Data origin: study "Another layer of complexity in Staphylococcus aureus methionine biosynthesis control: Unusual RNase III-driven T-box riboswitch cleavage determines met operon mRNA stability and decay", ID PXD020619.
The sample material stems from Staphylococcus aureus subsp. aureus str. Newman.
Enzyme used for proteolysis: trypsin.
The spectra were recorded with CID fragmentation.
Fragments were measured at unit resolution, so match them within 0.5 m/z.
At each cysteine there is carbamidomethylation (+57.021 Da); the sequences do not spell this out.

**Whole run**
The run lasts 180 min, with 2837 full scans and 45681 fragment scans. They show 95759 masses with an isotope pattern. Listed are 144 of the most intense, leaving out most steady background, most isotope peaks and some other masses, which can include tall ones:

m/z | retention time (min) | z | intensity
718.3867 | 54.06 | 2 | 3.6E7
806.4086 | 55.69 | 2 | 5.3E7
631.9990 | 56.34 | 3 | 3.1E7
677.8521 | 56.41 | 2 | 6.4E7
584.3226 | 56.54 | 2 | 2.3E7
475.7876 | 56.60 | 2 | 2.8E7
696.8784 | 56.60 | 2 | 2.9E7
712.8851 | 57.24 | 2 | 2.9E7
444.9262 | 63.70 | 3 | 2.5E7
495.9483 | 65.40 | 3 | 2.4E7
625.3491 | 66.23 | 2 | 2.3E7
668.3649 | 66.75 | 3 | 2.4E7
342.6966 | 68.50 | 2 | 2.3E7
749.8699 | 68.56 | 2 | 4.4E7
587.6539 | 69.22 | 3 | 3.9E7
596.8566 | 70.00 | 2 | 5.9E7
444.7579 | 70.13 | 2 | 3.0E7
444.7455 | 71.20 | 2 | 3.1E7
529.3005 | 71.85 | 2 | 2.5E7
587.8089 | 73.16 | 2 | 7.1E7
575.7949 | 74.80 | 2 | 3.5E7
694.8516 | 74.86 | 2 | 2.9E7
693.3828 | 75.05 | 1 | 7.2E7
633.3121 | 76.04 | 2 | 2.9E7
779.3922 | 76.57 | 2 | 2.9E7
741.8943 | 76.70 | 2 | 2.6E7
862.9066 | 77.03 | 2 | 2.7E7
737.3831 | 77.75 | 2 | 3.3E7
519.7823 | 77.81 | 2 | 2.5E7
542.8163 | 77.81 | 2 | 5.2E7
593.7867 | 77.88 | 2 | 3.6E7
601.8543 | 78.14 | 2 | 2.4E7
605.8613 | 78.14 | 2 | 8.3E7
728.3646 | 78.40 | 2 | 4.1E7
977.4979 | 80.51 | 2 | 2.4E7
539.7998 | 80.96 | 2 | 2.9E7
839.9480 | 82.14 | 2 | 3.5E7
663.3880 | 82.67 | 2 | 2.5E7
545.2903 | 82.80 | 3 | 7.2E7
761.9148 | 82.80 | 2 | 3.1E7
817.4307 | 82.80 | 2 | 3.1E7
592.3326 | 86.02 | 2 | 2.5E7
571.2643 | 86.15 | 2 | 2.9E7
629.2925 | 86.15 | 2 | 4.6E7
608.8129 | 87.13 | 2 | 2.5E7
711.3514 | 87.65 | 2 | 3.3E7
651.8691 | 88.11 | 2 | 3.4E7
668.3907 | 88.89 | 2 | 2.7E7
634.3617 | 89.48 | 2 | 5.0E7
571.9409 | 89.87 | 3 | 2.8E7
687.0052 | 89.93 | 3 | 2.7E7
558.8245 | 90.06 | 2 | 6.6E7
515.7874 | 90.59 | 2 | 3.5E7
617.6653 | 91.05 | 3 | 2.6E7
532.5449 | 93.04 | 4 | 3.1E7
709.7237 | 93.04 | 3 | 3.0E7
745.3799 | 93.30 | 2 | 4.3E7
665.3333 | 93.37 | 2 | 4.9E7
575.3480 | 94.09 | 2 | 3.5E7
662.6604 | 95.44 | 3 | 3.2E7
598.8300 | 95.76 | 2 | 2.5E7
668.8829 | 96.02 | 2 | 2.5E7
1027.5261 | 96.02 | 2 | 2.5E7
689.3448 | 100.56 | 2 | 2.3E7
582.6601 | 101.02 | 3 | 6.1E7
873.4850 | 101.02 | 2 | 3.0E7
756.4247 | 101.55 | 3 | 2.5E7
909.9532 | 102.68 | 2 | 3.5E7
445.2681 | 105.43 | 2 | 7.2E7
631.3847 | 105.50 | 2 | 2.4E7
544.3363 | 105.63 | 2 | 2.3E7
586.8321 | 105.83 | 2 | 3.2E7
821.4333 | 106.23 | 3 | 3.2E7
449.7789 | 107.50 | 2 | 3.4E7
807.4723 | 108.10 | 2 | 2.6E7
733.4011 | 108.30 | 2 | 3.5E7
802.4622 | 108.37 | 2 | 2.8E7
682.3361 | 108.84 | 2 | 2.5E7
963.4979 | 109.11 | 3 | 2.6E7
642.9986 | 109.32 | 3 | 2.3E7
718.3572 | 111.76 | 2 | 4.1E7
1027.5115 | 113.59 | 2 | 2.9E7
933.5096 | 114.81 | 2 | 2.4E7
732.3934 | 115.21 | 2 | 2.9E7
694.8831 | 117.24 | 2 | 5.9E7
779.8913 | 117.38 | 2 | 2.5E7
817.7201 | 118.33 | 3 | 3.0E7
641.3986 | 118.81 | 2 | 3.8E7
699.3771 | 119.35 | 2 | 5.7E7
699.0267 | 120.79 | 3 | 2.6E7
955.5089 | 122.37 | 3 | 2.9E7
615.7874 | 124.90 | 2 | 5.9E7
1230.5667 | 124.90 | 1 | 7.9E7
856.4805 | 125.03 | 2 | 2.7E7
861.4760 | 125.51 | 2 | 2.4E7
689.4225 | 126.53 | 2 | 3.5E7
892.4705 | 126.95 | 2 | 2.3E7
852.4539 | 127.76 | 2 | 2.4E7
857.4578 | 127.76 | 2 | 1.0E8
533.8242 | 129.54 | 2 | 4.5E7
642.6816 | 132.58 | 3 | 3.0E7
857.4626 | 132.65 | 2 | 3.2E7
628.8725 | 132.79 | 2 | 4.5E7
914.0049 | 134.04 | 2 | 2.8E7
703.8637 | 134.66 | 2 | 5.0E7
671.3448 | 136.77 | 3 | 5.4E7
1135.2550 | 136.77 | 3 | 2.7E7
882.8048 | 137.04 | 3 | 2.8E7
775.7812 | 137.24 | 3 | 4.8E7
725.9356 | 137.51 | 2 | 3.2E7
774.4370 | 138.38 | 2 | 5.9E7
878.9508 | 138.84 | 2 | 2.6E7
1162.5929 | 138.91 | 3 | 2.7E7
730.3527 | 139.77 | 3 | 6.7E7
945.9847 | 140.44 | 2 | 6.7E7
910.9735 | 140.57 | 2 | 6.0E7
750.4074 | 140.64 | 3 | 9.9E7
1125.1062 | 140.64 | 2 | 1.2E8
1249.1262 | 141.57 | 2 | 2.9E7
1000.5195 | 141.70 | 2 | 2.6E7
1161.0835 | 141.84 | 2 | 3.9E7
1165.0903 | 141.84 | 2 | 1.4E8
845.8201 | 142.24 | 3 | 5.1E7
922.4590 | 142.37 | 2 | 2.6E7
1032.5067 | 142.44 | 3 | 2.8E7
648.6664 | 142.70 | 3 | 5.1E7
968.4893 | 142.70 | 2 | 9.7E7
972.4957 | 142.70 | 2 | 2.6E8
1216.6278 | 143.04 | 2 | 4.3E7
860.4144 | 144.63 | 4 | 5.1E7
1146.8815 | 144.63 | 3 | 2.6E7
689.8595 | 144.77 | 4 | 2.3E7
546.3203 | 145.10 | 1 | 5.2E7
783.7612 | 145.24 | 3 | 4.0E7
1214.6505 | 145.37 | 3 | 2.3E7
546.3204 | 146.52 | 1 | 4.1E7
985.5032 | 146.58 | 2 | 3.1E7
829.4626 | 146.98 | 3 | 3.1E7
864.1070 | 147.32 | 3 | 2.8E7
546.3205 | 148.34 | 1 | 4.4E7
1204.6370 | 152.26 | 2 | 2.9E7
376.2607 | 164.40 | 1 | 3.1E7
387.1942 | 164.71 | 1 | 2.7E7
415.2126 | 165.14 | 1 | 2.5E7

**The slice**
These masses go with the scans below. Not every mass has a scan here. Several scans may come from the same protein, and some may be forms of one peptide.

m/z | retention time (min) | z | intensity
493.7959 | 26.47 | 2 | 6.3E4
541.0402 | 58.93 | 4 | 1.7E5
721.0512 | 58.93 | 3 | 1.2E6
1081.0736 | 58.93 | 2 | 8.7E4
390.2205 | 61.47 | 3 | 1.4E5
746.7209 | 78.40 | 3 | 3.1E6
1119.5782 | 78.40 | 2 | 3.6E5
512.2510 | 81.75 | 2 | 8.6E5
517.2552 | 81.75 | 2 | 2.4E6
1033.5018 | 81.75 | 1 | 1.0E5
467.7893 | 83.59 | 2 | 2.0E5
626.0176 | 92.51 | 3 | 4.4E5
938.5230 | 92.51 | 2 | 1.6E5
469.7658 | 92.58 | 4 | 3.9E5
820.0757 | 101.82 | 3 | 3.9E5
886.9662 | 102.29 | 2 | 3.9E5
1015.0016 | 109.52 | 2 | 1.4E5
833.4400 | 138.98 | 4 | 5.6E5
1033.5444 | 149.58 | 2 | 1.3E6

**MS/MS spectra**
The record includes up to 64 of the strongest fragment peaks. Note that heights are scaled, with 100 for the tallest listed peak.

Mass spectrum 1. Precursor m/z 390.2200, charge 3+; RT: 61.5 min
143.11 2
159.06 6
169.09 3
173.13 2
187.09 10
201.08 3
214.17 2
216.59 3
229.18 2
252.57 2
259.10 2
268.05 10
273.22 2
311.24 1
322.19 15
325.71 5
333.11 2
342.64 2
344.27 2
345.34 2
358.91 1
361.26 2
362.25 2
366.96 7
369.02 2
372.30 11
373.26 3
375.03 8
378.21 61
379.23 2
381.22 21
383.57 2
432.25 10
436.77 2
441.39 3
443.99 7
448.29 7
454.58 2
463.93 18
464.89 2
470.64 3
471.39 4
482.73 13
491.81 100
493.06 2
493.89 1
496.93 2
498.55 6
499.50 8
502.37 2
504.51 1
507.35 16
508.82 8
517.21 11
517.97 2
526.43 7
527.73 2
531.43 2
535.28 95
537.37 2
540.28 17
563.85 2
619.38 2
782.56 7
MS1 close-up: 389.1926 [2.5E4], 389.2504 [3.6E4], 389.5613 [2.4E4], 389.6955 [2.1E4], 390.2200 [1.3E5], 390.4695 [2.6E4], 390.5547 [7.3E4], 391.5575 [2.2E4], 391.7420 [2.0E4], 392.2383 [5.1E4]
Peaks accounted for: 491.81 (y8 2+), 535.28 (y9 2+), 482.73 (y8-H2O 2+), 187.09 (b2), 448.29 (y7 2+), 782.56 (y6), 159.06 (a2), 169.09 (b2-H2O), 333.11 (b6 2+)
Proposed peptides:
#1 VSSIYDHLVK(+8) | very strong
Protein: 6-phosphogluconate dehydrogenase, decarboxylating (NWMN_2201, A0A0H3KID5)

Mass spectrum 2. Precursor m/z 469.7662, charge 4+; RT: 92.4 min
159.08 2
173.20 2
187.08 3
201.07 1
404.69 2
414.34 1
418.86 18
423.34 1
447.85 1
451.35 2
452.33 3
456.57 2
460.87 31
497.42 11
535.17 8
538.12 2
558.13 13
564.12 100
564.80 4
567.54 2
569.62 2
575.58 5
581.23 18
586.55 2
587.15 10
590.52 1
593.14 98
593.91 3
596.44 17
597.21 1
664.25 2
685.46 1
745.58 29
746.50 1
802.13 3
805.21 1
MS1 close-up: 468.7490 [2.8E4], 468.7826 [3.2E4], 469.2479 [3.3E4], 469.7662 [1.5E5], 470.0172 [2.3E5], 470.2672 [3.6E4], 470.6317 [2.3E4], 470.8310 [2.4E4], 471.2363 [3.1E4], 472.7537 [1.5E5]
Peaks accounted for: 564.12 (y14 3+), 593.14 (y15 3+), 745.58 (y12 2+), 558.13 (y14-H2O 3+), 497.42 (y12 3+), 587.15 (y15-H2O 3+), 535.17 (y13 3+), 187.08 (b2), 404.69 (y10 3+)
Proposed peptides:
#1 VSSIYDHLVK(+8)EESLIK(+8) | very strong
Protein: 6-phosphogluconate dehydrogenase, decarboxylating (NWMN_2201, A0A0H3KID5)

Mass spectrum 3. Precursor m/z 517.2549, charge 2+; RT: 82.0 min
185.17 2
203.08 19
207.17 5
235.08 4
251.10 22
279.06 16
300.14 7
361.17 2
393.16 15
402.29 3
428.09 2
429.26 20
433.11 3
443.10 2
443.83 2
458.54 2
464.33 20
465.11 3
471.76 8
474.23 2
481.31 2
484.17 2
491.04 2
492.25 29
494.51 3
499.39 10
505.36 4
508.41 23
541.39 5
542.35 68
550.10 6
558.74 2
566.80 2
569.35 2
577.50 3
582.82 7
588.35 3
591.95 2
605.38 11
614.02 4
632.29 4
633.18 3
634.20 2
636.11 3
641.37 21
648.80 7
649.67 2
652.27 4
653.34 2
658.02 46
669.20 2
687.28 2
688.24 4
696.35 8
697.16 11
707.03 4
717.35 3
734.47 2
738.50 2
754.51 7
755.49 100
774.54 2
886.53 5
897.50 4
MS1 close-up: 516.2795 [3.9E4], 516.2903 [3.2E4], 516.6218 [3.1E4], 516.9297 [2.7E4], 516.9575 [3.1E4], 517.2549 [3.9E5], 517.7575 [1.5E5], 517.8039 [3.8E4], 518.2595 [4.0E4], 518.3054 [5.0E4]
Peaks accounted for: 755.49 (y6), 542.35 (y4), 492.25 (b4), 508.41 (prec-H2O 2+), 251.10 (a2), 641.37 (y5), 429.26 (y3), 464.33 (a4), 279.06 (b2), 393.16 (b3), 605.38 (b5), 300.14 (y2), 886.53 (y7), 588.35 (b5-NH3), 717.35 (b6-NH3), 734.47 (b6), 185.17 (y1), 738.50 (y6-NH3), 474.23 (b4-H2O)
Proposed peptides:
#1 FMNVLEDR(+10) | very strong
Protein: 6-phosphogluconate dehydrogenase, decarboxylating (NWMN_2201, A0A0H3KID5)

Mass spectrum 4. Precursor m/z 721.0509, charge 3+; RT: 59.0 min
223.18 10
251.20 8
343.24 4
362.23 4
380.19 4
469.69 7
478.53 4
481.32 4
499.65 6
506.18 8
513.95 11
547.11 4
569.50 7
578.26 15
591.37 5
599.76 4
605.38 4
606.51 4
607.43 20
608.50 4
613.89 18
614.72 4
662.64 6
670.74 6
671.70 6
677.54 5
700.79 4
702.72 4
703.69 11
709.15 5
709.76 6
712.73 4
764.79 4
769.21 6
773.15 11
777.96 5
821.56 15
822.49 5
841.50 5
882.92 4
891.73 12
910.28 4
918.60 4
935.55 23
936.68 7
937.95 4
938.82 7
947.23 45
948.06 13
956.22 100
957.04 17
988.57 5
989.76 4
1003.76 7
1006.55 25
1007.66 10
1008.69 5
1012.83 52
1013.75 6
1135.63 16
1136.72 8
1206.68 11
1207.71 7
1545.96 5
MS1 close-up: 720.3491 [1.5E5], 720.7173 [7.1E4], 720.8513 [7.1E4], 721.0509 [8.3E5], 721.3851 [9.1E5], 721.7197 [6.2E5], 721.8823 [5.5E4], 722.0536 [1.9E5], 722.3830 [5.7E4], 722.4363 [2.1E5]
Peaks accounted for: 956.22 (y17 2+), 1012.83 (y18 2+), 947.23 (y17-H2O 2+), 1006.55 (y9), 935.55 (y8), 607.43 (y5), 613.89 (b11 2+), 1135.63 (y10), 578.26 (b10 2+), 821.56 (y7), 891.73 (y16 2+), 773.15 (y14 2+), 1206.68 (y11), 513.95 (b9 2+), 1007.66 (y9 isotope), 223.18 (a2), 251.20 (b2), 506.18 (y4), 1136.72 (y10 isotope), 1207.71 (y11 isotope), 936.68 (y8 isotope), 569.50 (b10-H2O 2+), 822.49 (y7 isotope), 777.96 (b14 2+), 988.57 (y9-H2O), 362.23 (b3-H2O), 910.28 (b16 2+), 989.76 (y9-H2O isotope), 478.53 (b8 2+), 380.19 (b3), 608.50 (y5 isotope), 918.60 (y8-NH3), 481.32 (b4), 343.24 (y3)
Proposed peptides:
#1 HIETK(+8)PQLAEANTLTYGTR(+10) | very strong
Protein: 6-phosphogluconate dehydrogenase, decarboxylating (NWMN_2201, A0A0H3KID5)

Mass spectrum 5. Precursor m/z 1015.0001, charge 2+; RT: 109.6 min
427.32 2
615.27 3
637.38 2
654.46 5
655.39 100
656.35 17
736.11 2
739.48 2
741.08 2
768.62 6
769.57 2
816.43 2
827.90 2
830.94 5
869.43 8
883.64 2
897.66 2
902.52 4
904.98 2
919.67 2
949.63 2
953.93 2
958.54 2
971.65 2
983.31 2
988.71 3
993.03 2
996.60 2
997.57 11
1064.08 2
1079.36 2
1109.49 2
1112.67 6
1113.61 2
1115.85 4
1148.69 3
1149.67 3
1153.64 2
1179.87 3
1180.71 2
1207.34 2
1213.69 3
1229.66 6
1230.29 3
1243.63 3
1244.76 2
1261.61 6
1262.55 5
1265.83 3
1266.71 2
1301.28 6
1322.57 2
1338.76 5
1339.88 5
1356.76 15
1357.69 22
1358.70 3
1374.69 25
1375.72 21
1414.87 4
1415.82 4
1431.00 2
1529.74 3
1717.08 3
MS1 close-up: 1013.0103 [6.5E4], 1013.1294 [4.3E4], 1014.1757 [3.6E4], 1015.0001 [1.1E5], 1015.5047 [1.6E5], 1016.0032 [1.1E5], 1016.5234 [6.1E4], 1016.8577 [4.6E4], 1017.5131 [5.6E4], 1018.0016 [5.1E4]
Peaks accounted for: 655.39 (y5), 1374.69 (b13), 1357.69 (y12), 1375.72 (b13 isotope), 656.35 (y5 isotope), 1356.76 (b13-H2O), 997.57 (y8), 869.43 (y7), 1261.61 (b12), 1112.67 (y9), 654.46 (b6-H2O), 1262.55 (b12 isotope), 1414.87 (y13), 1415.82 (y13 isotope), 1529.74 (y14), 1213.69 (y10), 1358.70 (y12 isotope), 615.27 (b5), 1243.63 (b12-H2O), 1113.61 (y9 isotope), 1244.76 (b12-H2O isotope), 958.54 (y17 2+), 427.32 (y3), 637.38 (y5-H2O), 816.43 (b8)
Proposed peptides:
#1 ILCIDGGSTDQTIPMIER(+10) | very strong
Protein: Putative glycosyltransferase TagX (tagX, A0A0H3K7C0)

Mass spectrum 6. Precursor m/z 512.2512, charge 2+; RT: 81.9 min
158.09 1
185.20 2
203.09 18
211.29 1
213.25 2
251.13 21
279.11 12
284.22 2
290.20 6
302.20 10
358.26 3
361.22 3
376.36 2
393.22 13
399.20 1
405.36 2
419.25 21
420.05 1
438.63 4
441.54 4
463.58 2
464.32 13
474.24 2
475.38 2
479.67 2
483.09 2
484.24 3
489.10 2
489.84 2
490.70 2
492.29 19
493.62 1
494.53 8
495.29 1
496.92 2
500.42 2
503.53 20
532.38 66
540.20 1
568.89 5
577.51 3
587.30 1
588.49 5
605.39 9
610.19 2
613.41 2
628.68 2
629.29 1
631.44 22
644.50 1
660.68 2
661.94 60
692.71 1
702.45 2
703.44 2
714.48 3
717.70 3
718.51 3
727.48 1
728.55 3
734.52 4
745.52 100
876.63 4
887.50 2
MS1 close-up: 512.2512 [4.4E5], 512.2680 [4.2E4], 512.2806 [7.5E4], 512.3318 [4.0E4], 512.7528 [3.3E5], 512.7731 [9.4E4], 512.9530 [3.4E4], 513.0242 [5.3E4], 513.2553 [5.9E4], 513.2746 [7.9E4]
Relative to scan 3, this peptide measures about 10.01 Da lighter. The peaks in common include scan 3's b2, b3, b4, b5 and b6. Shifted by that mass: scan 3's y2 to 290.20, y3 to 419.25, y4 to 532.38, y5 to 631.44, y6 to 745.52.
Peaks accounted for: 745.52 (y6), 532.38 (y4), 631.44 (y5), 251.13 (a2), 419.25 (y3), 503.53 (prec-H2O 2+), 492.29 (b4), 464.32 (a4), 393.22 (b3), 279.11 (b2), 605.39 (b5), 290.20 (y2), 588.49 (b5-NH3), 734.52 (b6), 876.63 (y7), 474.24 (b4-H2O), 420.05 (y3 isotope)
Proposed peptides:
#1 FMNVLEDR | very strong
Protein: 6-phosphogluconate dehydrogenase, decarboxylating (NWMN_2201, A0A0H3KID5)

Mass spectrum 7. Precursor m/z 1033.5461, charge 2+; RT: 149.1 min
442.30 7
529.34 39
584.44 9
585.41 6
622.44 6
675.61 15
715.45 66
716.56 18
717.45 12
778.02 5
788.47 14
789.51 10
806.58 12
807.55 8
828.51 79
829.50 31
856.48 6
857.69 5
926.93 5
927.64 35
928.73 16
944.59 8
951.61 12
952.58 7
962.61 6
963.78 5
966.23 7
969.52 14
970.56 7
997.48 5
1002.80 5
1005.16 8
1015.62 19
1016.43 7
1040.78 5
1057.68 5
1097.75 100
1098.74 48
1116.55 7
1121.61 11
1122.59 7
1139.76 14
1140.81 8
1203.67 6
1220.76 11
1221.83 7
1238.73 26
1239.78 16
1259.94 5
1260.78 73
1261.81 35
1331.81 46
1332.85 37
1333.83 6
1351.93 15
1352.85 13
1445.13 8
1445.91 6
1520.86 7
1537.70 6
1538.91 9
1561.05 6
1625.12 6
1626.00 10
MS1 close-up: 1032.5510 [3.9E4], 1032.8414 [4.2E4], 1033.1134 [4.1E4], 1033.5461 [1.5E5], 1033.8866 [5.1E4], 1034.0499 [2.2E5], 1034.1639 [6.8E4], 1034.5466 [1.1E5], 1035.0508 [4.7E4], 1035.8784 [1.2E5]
Peaks accounted for: 1097.75 (y10), 828.51 (y7), 1260.78 (y11), 715.45 (y6), 1098.74 (y10 isotope), 1331.81 (y12), 529.34 (y5), 1332.85 (y12 isotope), 927.64 (y8), 1261.81 (y11 isotope), 829.50 (y7 isotope), 1238.73 (b11), 716.56 (y6 isotope), 1239.78 (b11 isotope), 928.73 (y8 isotope), 1351.93 (b12), 1139.76 (b10), 969.52 (b8), 788.47 (b7-H2O), 1352.85 (b12 isotope), 951.61 (b8-H2O), 806.58 (b7), 1220.76 (b11-H2O), 1121.61 (b10-H2O), 1140.81 (b10 isotope), 807.55 (b7 isotope), 970.56 (b8 isotope), 1122.59 (b10-H2O isotope), 1221.83 (b11-H2O isotope), 952.58 (b8-H2O isotope), 442.30 (y4), 1520.86 (b13-NH3), 622.44 (b5), 1040.78 (y9)
Proposed peptides:
#1 YLTEDIAYGLVLWSSLGR(+10) | very strong
Protein: 6-phosphogluconate dehydrogenase, decarboxylating (NWMN_2201, A0A0H3KID5)

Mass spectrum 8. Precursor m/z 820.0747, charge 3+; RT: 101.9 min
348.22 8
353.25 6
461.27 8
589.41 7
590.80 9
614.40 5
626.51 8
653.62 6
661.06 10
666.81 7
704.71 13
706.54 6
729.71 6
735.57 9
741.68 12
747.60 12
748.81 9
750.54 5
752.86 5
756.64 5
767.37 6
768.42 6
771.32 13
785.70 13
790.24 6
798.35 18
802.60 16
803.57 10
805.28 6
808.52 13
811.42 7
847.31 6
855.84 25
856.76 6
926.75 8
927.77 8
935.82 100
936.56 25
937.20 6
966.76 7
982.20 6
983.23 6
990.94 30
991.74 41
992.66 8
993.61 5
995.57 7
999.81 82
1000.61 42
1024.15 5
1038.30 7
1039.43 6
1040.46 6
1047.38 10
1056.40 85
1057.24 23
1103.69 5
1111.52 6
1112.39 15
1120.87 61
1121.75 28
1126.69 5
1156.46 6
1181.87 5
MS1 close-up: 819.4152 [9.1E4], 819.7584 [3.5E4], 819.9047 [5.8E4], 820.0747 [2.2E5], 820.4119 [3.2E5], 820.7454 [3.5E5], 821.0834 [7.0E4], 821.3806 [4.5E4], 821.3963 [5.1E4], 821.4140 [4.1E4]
Peaks accounted for: 935.82 (y16 2+), 1056.40 (y18 2+), 999.81 (y17 2+), 1120.87 (y19 2+), 855.84 (y15 2+), 798.35 (y14 2+), 802.60 (y7), 704.71 (y18 3+), 771.32 (y20 3+), 747.60 (b13 2+ or y19 3+), 803.57 (y7 isotope), 590.80 (y10 2+), 626.51 (y11 2+), 348.22 (b3), 461.27 (b4), 589.41 (b5)
Proposed peptides:
#1 FAELQCDETLANTYNHAILVK(+8) | very strong
Protein: Putative glycosyltransferase TagX (tagX, A0A0H3K7C0)

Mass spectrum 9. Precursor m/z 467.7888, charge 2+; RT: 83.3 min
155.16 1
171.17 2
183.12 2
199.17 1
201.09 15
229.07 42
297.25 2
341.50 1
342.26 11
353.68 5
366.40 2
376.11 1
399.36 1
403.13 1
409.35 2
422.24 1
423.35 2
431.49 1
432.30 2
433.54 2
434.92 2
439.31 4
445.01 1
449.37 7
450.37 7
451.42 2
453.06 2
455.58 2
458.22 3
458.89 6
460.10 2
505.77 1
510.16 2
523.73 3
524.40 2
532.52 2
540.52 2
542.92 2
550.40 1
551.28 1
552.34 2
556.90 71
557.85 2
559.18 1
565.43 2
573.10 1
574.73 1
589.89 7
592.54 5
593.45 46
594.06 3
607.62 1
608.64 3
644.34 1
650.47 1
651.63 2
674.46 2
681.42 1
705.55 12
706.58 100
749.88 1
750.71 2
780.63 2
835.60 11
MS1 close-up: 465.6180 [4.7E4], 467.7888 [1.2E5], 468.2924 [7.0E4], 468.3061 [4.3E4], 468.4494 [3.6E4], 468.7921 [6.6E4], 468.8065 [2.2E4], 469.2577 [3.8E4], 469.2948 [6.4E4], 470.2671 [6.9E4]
Peaks accounted for: 706.58 (y6), 593.45 (y5), 229.07 (b2), 201.09 (a2), 342.26 (b3), 835.60 (y7), 458.89 (prec-H2O 2+), 439.31 (b4), 780.63 (b7)
Proposed peptides:
#1 VELPELVK(+8) | very strong
Protein: Oligopeptide transport ATP-binding protein (oppD, A0A0H3K7U1)

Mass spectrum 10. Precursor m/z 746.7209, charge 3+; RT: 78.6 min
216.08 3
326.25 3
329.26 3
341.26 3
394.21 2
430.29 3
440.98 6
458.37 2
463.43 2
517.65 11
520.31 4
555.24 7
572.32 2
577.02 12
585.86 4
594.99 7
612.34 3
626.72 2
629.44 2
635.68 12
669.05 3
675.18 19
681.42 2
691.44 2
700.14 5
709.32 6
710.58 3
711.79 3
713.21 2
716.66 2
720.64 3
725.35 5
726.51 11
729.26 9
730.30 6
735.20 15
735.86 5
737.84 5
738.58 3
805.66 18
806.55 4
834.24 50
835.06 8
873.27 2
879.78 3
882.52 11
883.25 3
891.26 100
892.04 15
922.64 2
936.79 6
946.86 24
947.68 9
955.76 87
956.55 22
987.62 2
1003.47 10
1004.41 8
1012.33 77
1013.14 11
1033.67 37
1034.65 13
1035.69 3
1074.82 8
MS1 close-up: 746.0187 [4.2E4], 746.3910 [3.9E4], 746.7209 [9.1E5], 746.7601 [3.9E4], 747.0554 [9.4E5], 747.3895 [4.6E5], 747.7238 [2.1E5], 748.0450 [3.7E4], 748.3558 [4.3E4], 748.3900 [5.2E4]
Peaks accounted for: 891.26 (y17 2+), 955.76 (y18 2+), 1012.33 (y19 2+), 834.24 (y16 2+), 1033.67 (y10), 675.18 (y19 3+), 805.66 (y15 2+), 1034.65 (y10 isotope), 635.68 (y12 2+), 577.02 (y11-H2O 2+), 517.65 (y10 2+), 1003.47 (y19-NH3 2+ or y19-H2O 2+), 729.26 (b14 2+), 555.24 (b5-NH3), 725.35 (b7-H2O), 700.14 (y13 2+), 585.86 (y11 2+), 329.26 (b3), 612.34 (b6-NH3), 216.08 (b2), 572.32 (b5), 458.37 (b4), 681.42 (y6), 629.44 (b6)
Proposed peptides:
#1 TNLENGNPEVHPGPTLLNVGR(+10) | very strong
Protein: 6-phosphogluconate dehydrogenase, decarboxylating (NWMN_2201, A0A0H3KID5)

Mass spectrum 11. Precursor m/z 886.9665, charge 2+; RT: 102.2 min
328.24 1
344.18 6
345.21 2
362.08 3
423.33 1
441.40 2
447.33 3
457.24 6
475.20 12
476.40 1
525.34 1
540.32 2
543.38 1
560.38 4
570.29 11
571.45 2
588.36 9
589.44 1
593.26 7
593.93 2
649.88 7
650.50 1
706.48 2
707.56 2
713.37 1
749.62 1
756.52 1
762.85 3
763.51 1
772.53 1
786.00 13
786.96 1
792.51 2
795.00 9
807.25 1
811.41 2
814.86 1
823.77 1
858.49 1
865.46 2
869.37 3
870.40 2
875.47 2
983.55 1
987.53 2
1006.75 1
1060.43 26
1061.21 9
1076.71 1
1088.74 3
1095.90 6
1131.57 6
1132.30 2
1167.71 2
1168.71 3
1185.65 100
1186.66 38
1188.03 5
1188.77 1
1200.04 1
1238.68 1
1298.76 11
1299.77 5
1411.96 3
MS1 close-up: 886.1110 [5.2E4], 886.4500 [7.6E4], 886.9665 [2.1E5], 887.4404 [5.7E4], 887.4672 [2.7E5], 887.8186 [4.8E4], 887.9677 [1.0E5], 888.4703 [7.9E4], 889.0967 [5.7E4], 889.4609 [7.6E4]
Peaks accounted for: 1185.65 (y10), 1186.66 (y10 isotope), 1060.43 (b9), 475.20 (b4), 570.29 (b5-H2O), 1298.76 (y11), 588.36 (b5), 593.26 (y10 2+), 649.88 (y11 2+), 457.24 (b4-H2O), 344.18 (b3-H2O), 1299.77 (y11 isotope), 560.38 (a5), 447.33 (a4), 1088.74 (y9), 1168.71 (y10-NH3), 362.08 (b3), 1411.96 (y12), 762.85 (y13 2+), 571.45 (b5-H2O isotope), 1167.71 (y10-H2O), 706.48 (y12 2+), 589.44 (b5 isotope)
Proposed peptides:
#1 FTIIIPTCNNEATIR(+10) | very strong
Protein: Putative glycosyltransferase TagX (tagX, A0A0H3K7C0)

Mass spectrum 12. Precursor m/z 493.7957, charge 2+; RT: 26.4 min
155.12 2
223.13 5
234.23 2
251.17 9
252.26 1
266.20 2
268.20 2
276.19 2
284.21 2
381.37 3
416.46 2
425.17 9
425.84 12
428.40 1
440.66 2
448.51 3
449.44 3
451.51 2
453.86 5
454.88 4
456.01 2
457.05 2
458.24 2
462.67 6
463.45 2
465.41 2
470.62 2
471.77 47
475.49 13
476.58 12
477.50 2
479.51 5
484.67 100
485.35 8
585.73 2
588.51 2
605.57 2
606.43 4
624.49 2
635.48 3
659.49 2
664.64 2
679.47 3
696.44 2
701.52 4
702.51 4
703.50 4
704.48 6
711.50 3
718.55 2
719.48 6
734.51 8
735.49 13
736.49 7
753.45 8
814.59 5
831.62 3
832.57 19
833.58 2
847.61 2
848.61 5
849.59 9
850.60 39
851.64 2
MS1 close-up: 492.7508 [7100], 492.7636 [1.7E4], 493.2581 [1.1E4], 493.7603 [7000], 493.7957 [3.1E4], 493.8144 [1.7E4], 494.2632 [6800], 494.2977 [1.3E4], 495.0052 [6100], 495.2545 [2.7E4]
Peaks accounted for: 484.67 (prec-H2O 2+), 850.60 (y7), 832.57 (b7), 735.49 (y6-H2O), 425.84 (y7 2+), 251.17 (y2-NH3), 753.45 (y6), 719.48 (b6), 814.59 (b7-H2O), 702.51 (b6-NH3), 701.52 (b6-H2O), 381.37 (y3), 624.49 (y5), 155.12 (y1), 851.64 (y7 isotope)
Proposed peptides:
#1 K(+8)PENELIK(+8) | very strong
Protein: Oligopeptide transport ATP-binding protein (oppD, A0A0H3K7U1)

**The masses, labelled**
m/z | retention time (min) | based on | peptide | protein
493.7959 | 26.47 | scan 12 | K(+8)PENELIK(+8) | oppD
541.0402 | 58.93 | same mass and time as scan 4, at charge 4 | HIETK(+8)PQLAEANTLTYGTR(+10) | 6-phosphogluconate dehydrogenase, decarboxylating (A0A0H3KID5)
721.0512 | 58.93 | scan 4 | HIETK(+8)PQLAEANTLTYGTR(+10) | 6-phosphogluconate dehydrogenase, decarboxylating (A0A0H3KID5)
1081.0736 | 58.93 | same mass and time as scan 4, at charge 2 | HIETK(+8)PQLAEANTLTYGTR(+10) | 6-phosphogluconate dehydrogenase, decarboxylating (A0A0H3KID5)
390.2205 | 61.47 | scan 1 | VSSIYDHLVK(+8) | 6-phosphogluconate dehydrogenase, decarboxylating (A0A0H3KID5)
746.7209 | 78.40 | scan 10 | TNLENGNPEVHPGPTLLNVGR(+10) | 6-phosphogluconate dehydrogenase, decarboxylating (A0A0H3KID5)
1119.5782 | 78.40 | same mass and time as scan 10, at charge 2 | TNLENGNPEVHPGPTLLNVGR(+10) | 6-phosphogluconate dehydrogenase, decarboxylating (A0A0H3KID5)
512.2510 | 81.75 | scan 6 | FMNVLEDR | 6-phosphogluconate dehydrogenase, decarboxylating (A0A0H3KID5)
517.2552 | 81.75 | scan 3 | FMNVLEDR(+10) | 6-phosphogluconate dehydrogenase, decarboxylating (A0A0H3KID5)
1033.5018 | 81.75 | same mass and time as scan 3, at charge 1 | FMNVLEDR(+10) | 6-phosphogluconate dehydrogenase, decarboxylating (A0A0H3KID5)
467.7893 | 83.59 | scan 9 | VELPELVK(+8) | oppD
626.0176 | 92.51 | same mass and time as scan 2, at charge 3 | VSSIYDHLVK(+8)EESLIK(+8) | 6-phosphogluconate dehydrogenase, decarboxylating (A0A0H3KID5)
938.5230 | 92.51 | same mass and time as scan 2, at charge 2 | VSSIYDHLVK(+8)EESLIK(+8) | 6-phosphogluconate dehydrogenase, decarboxylating (A0A0H3KID5)
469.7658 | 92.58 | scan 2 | VSSIYDHLVK(+8)EESLIK(+8) | 6-phosphogluconate dehydrogenase, decarboxylating (A0A0H3KID5)
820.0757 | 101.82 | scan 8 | FAELQCDETLANTYNHAILVK(+8) | tagX
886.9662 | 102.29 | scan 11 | FTIIIPTCNNEATIR(+10) | tagX
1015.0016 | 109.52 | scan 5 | ILCIDGGSTDQTIPMIER(+10) | tagX
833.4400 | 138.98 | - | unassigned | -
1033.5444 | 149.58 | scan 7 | YLTEDIAYGLVLWSSLGR(+10) | 6-phosphogluconate dehydrogenase, decarboxylating (A0A0H3KID5)

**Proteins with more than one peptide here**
- Scans 1, 2, 3, 4, 6, 7 and 10: 6 peptides of 6-phosphogluconate dehydrogenase, decarboxylating (NWMN_2201, A0A0H3KID5). These scans cover residues 116-142, 176-212 and 297-314 of its 360 residues.
- Scans 5, 8 and 11: 3 peptides of Putative glycosyltransferase TagX (tagX, A0A0H3K7C0). These scans cover residues 3-17, 31-48 and 168-188 of its 353 residues.
- Scans 9 and 12: 2 peptides of Oligopeptide transport ATP-binding protein (oppD, A0A0H3K7U1). These scans cover residues 81-88 and 329-336 of its 360 residues.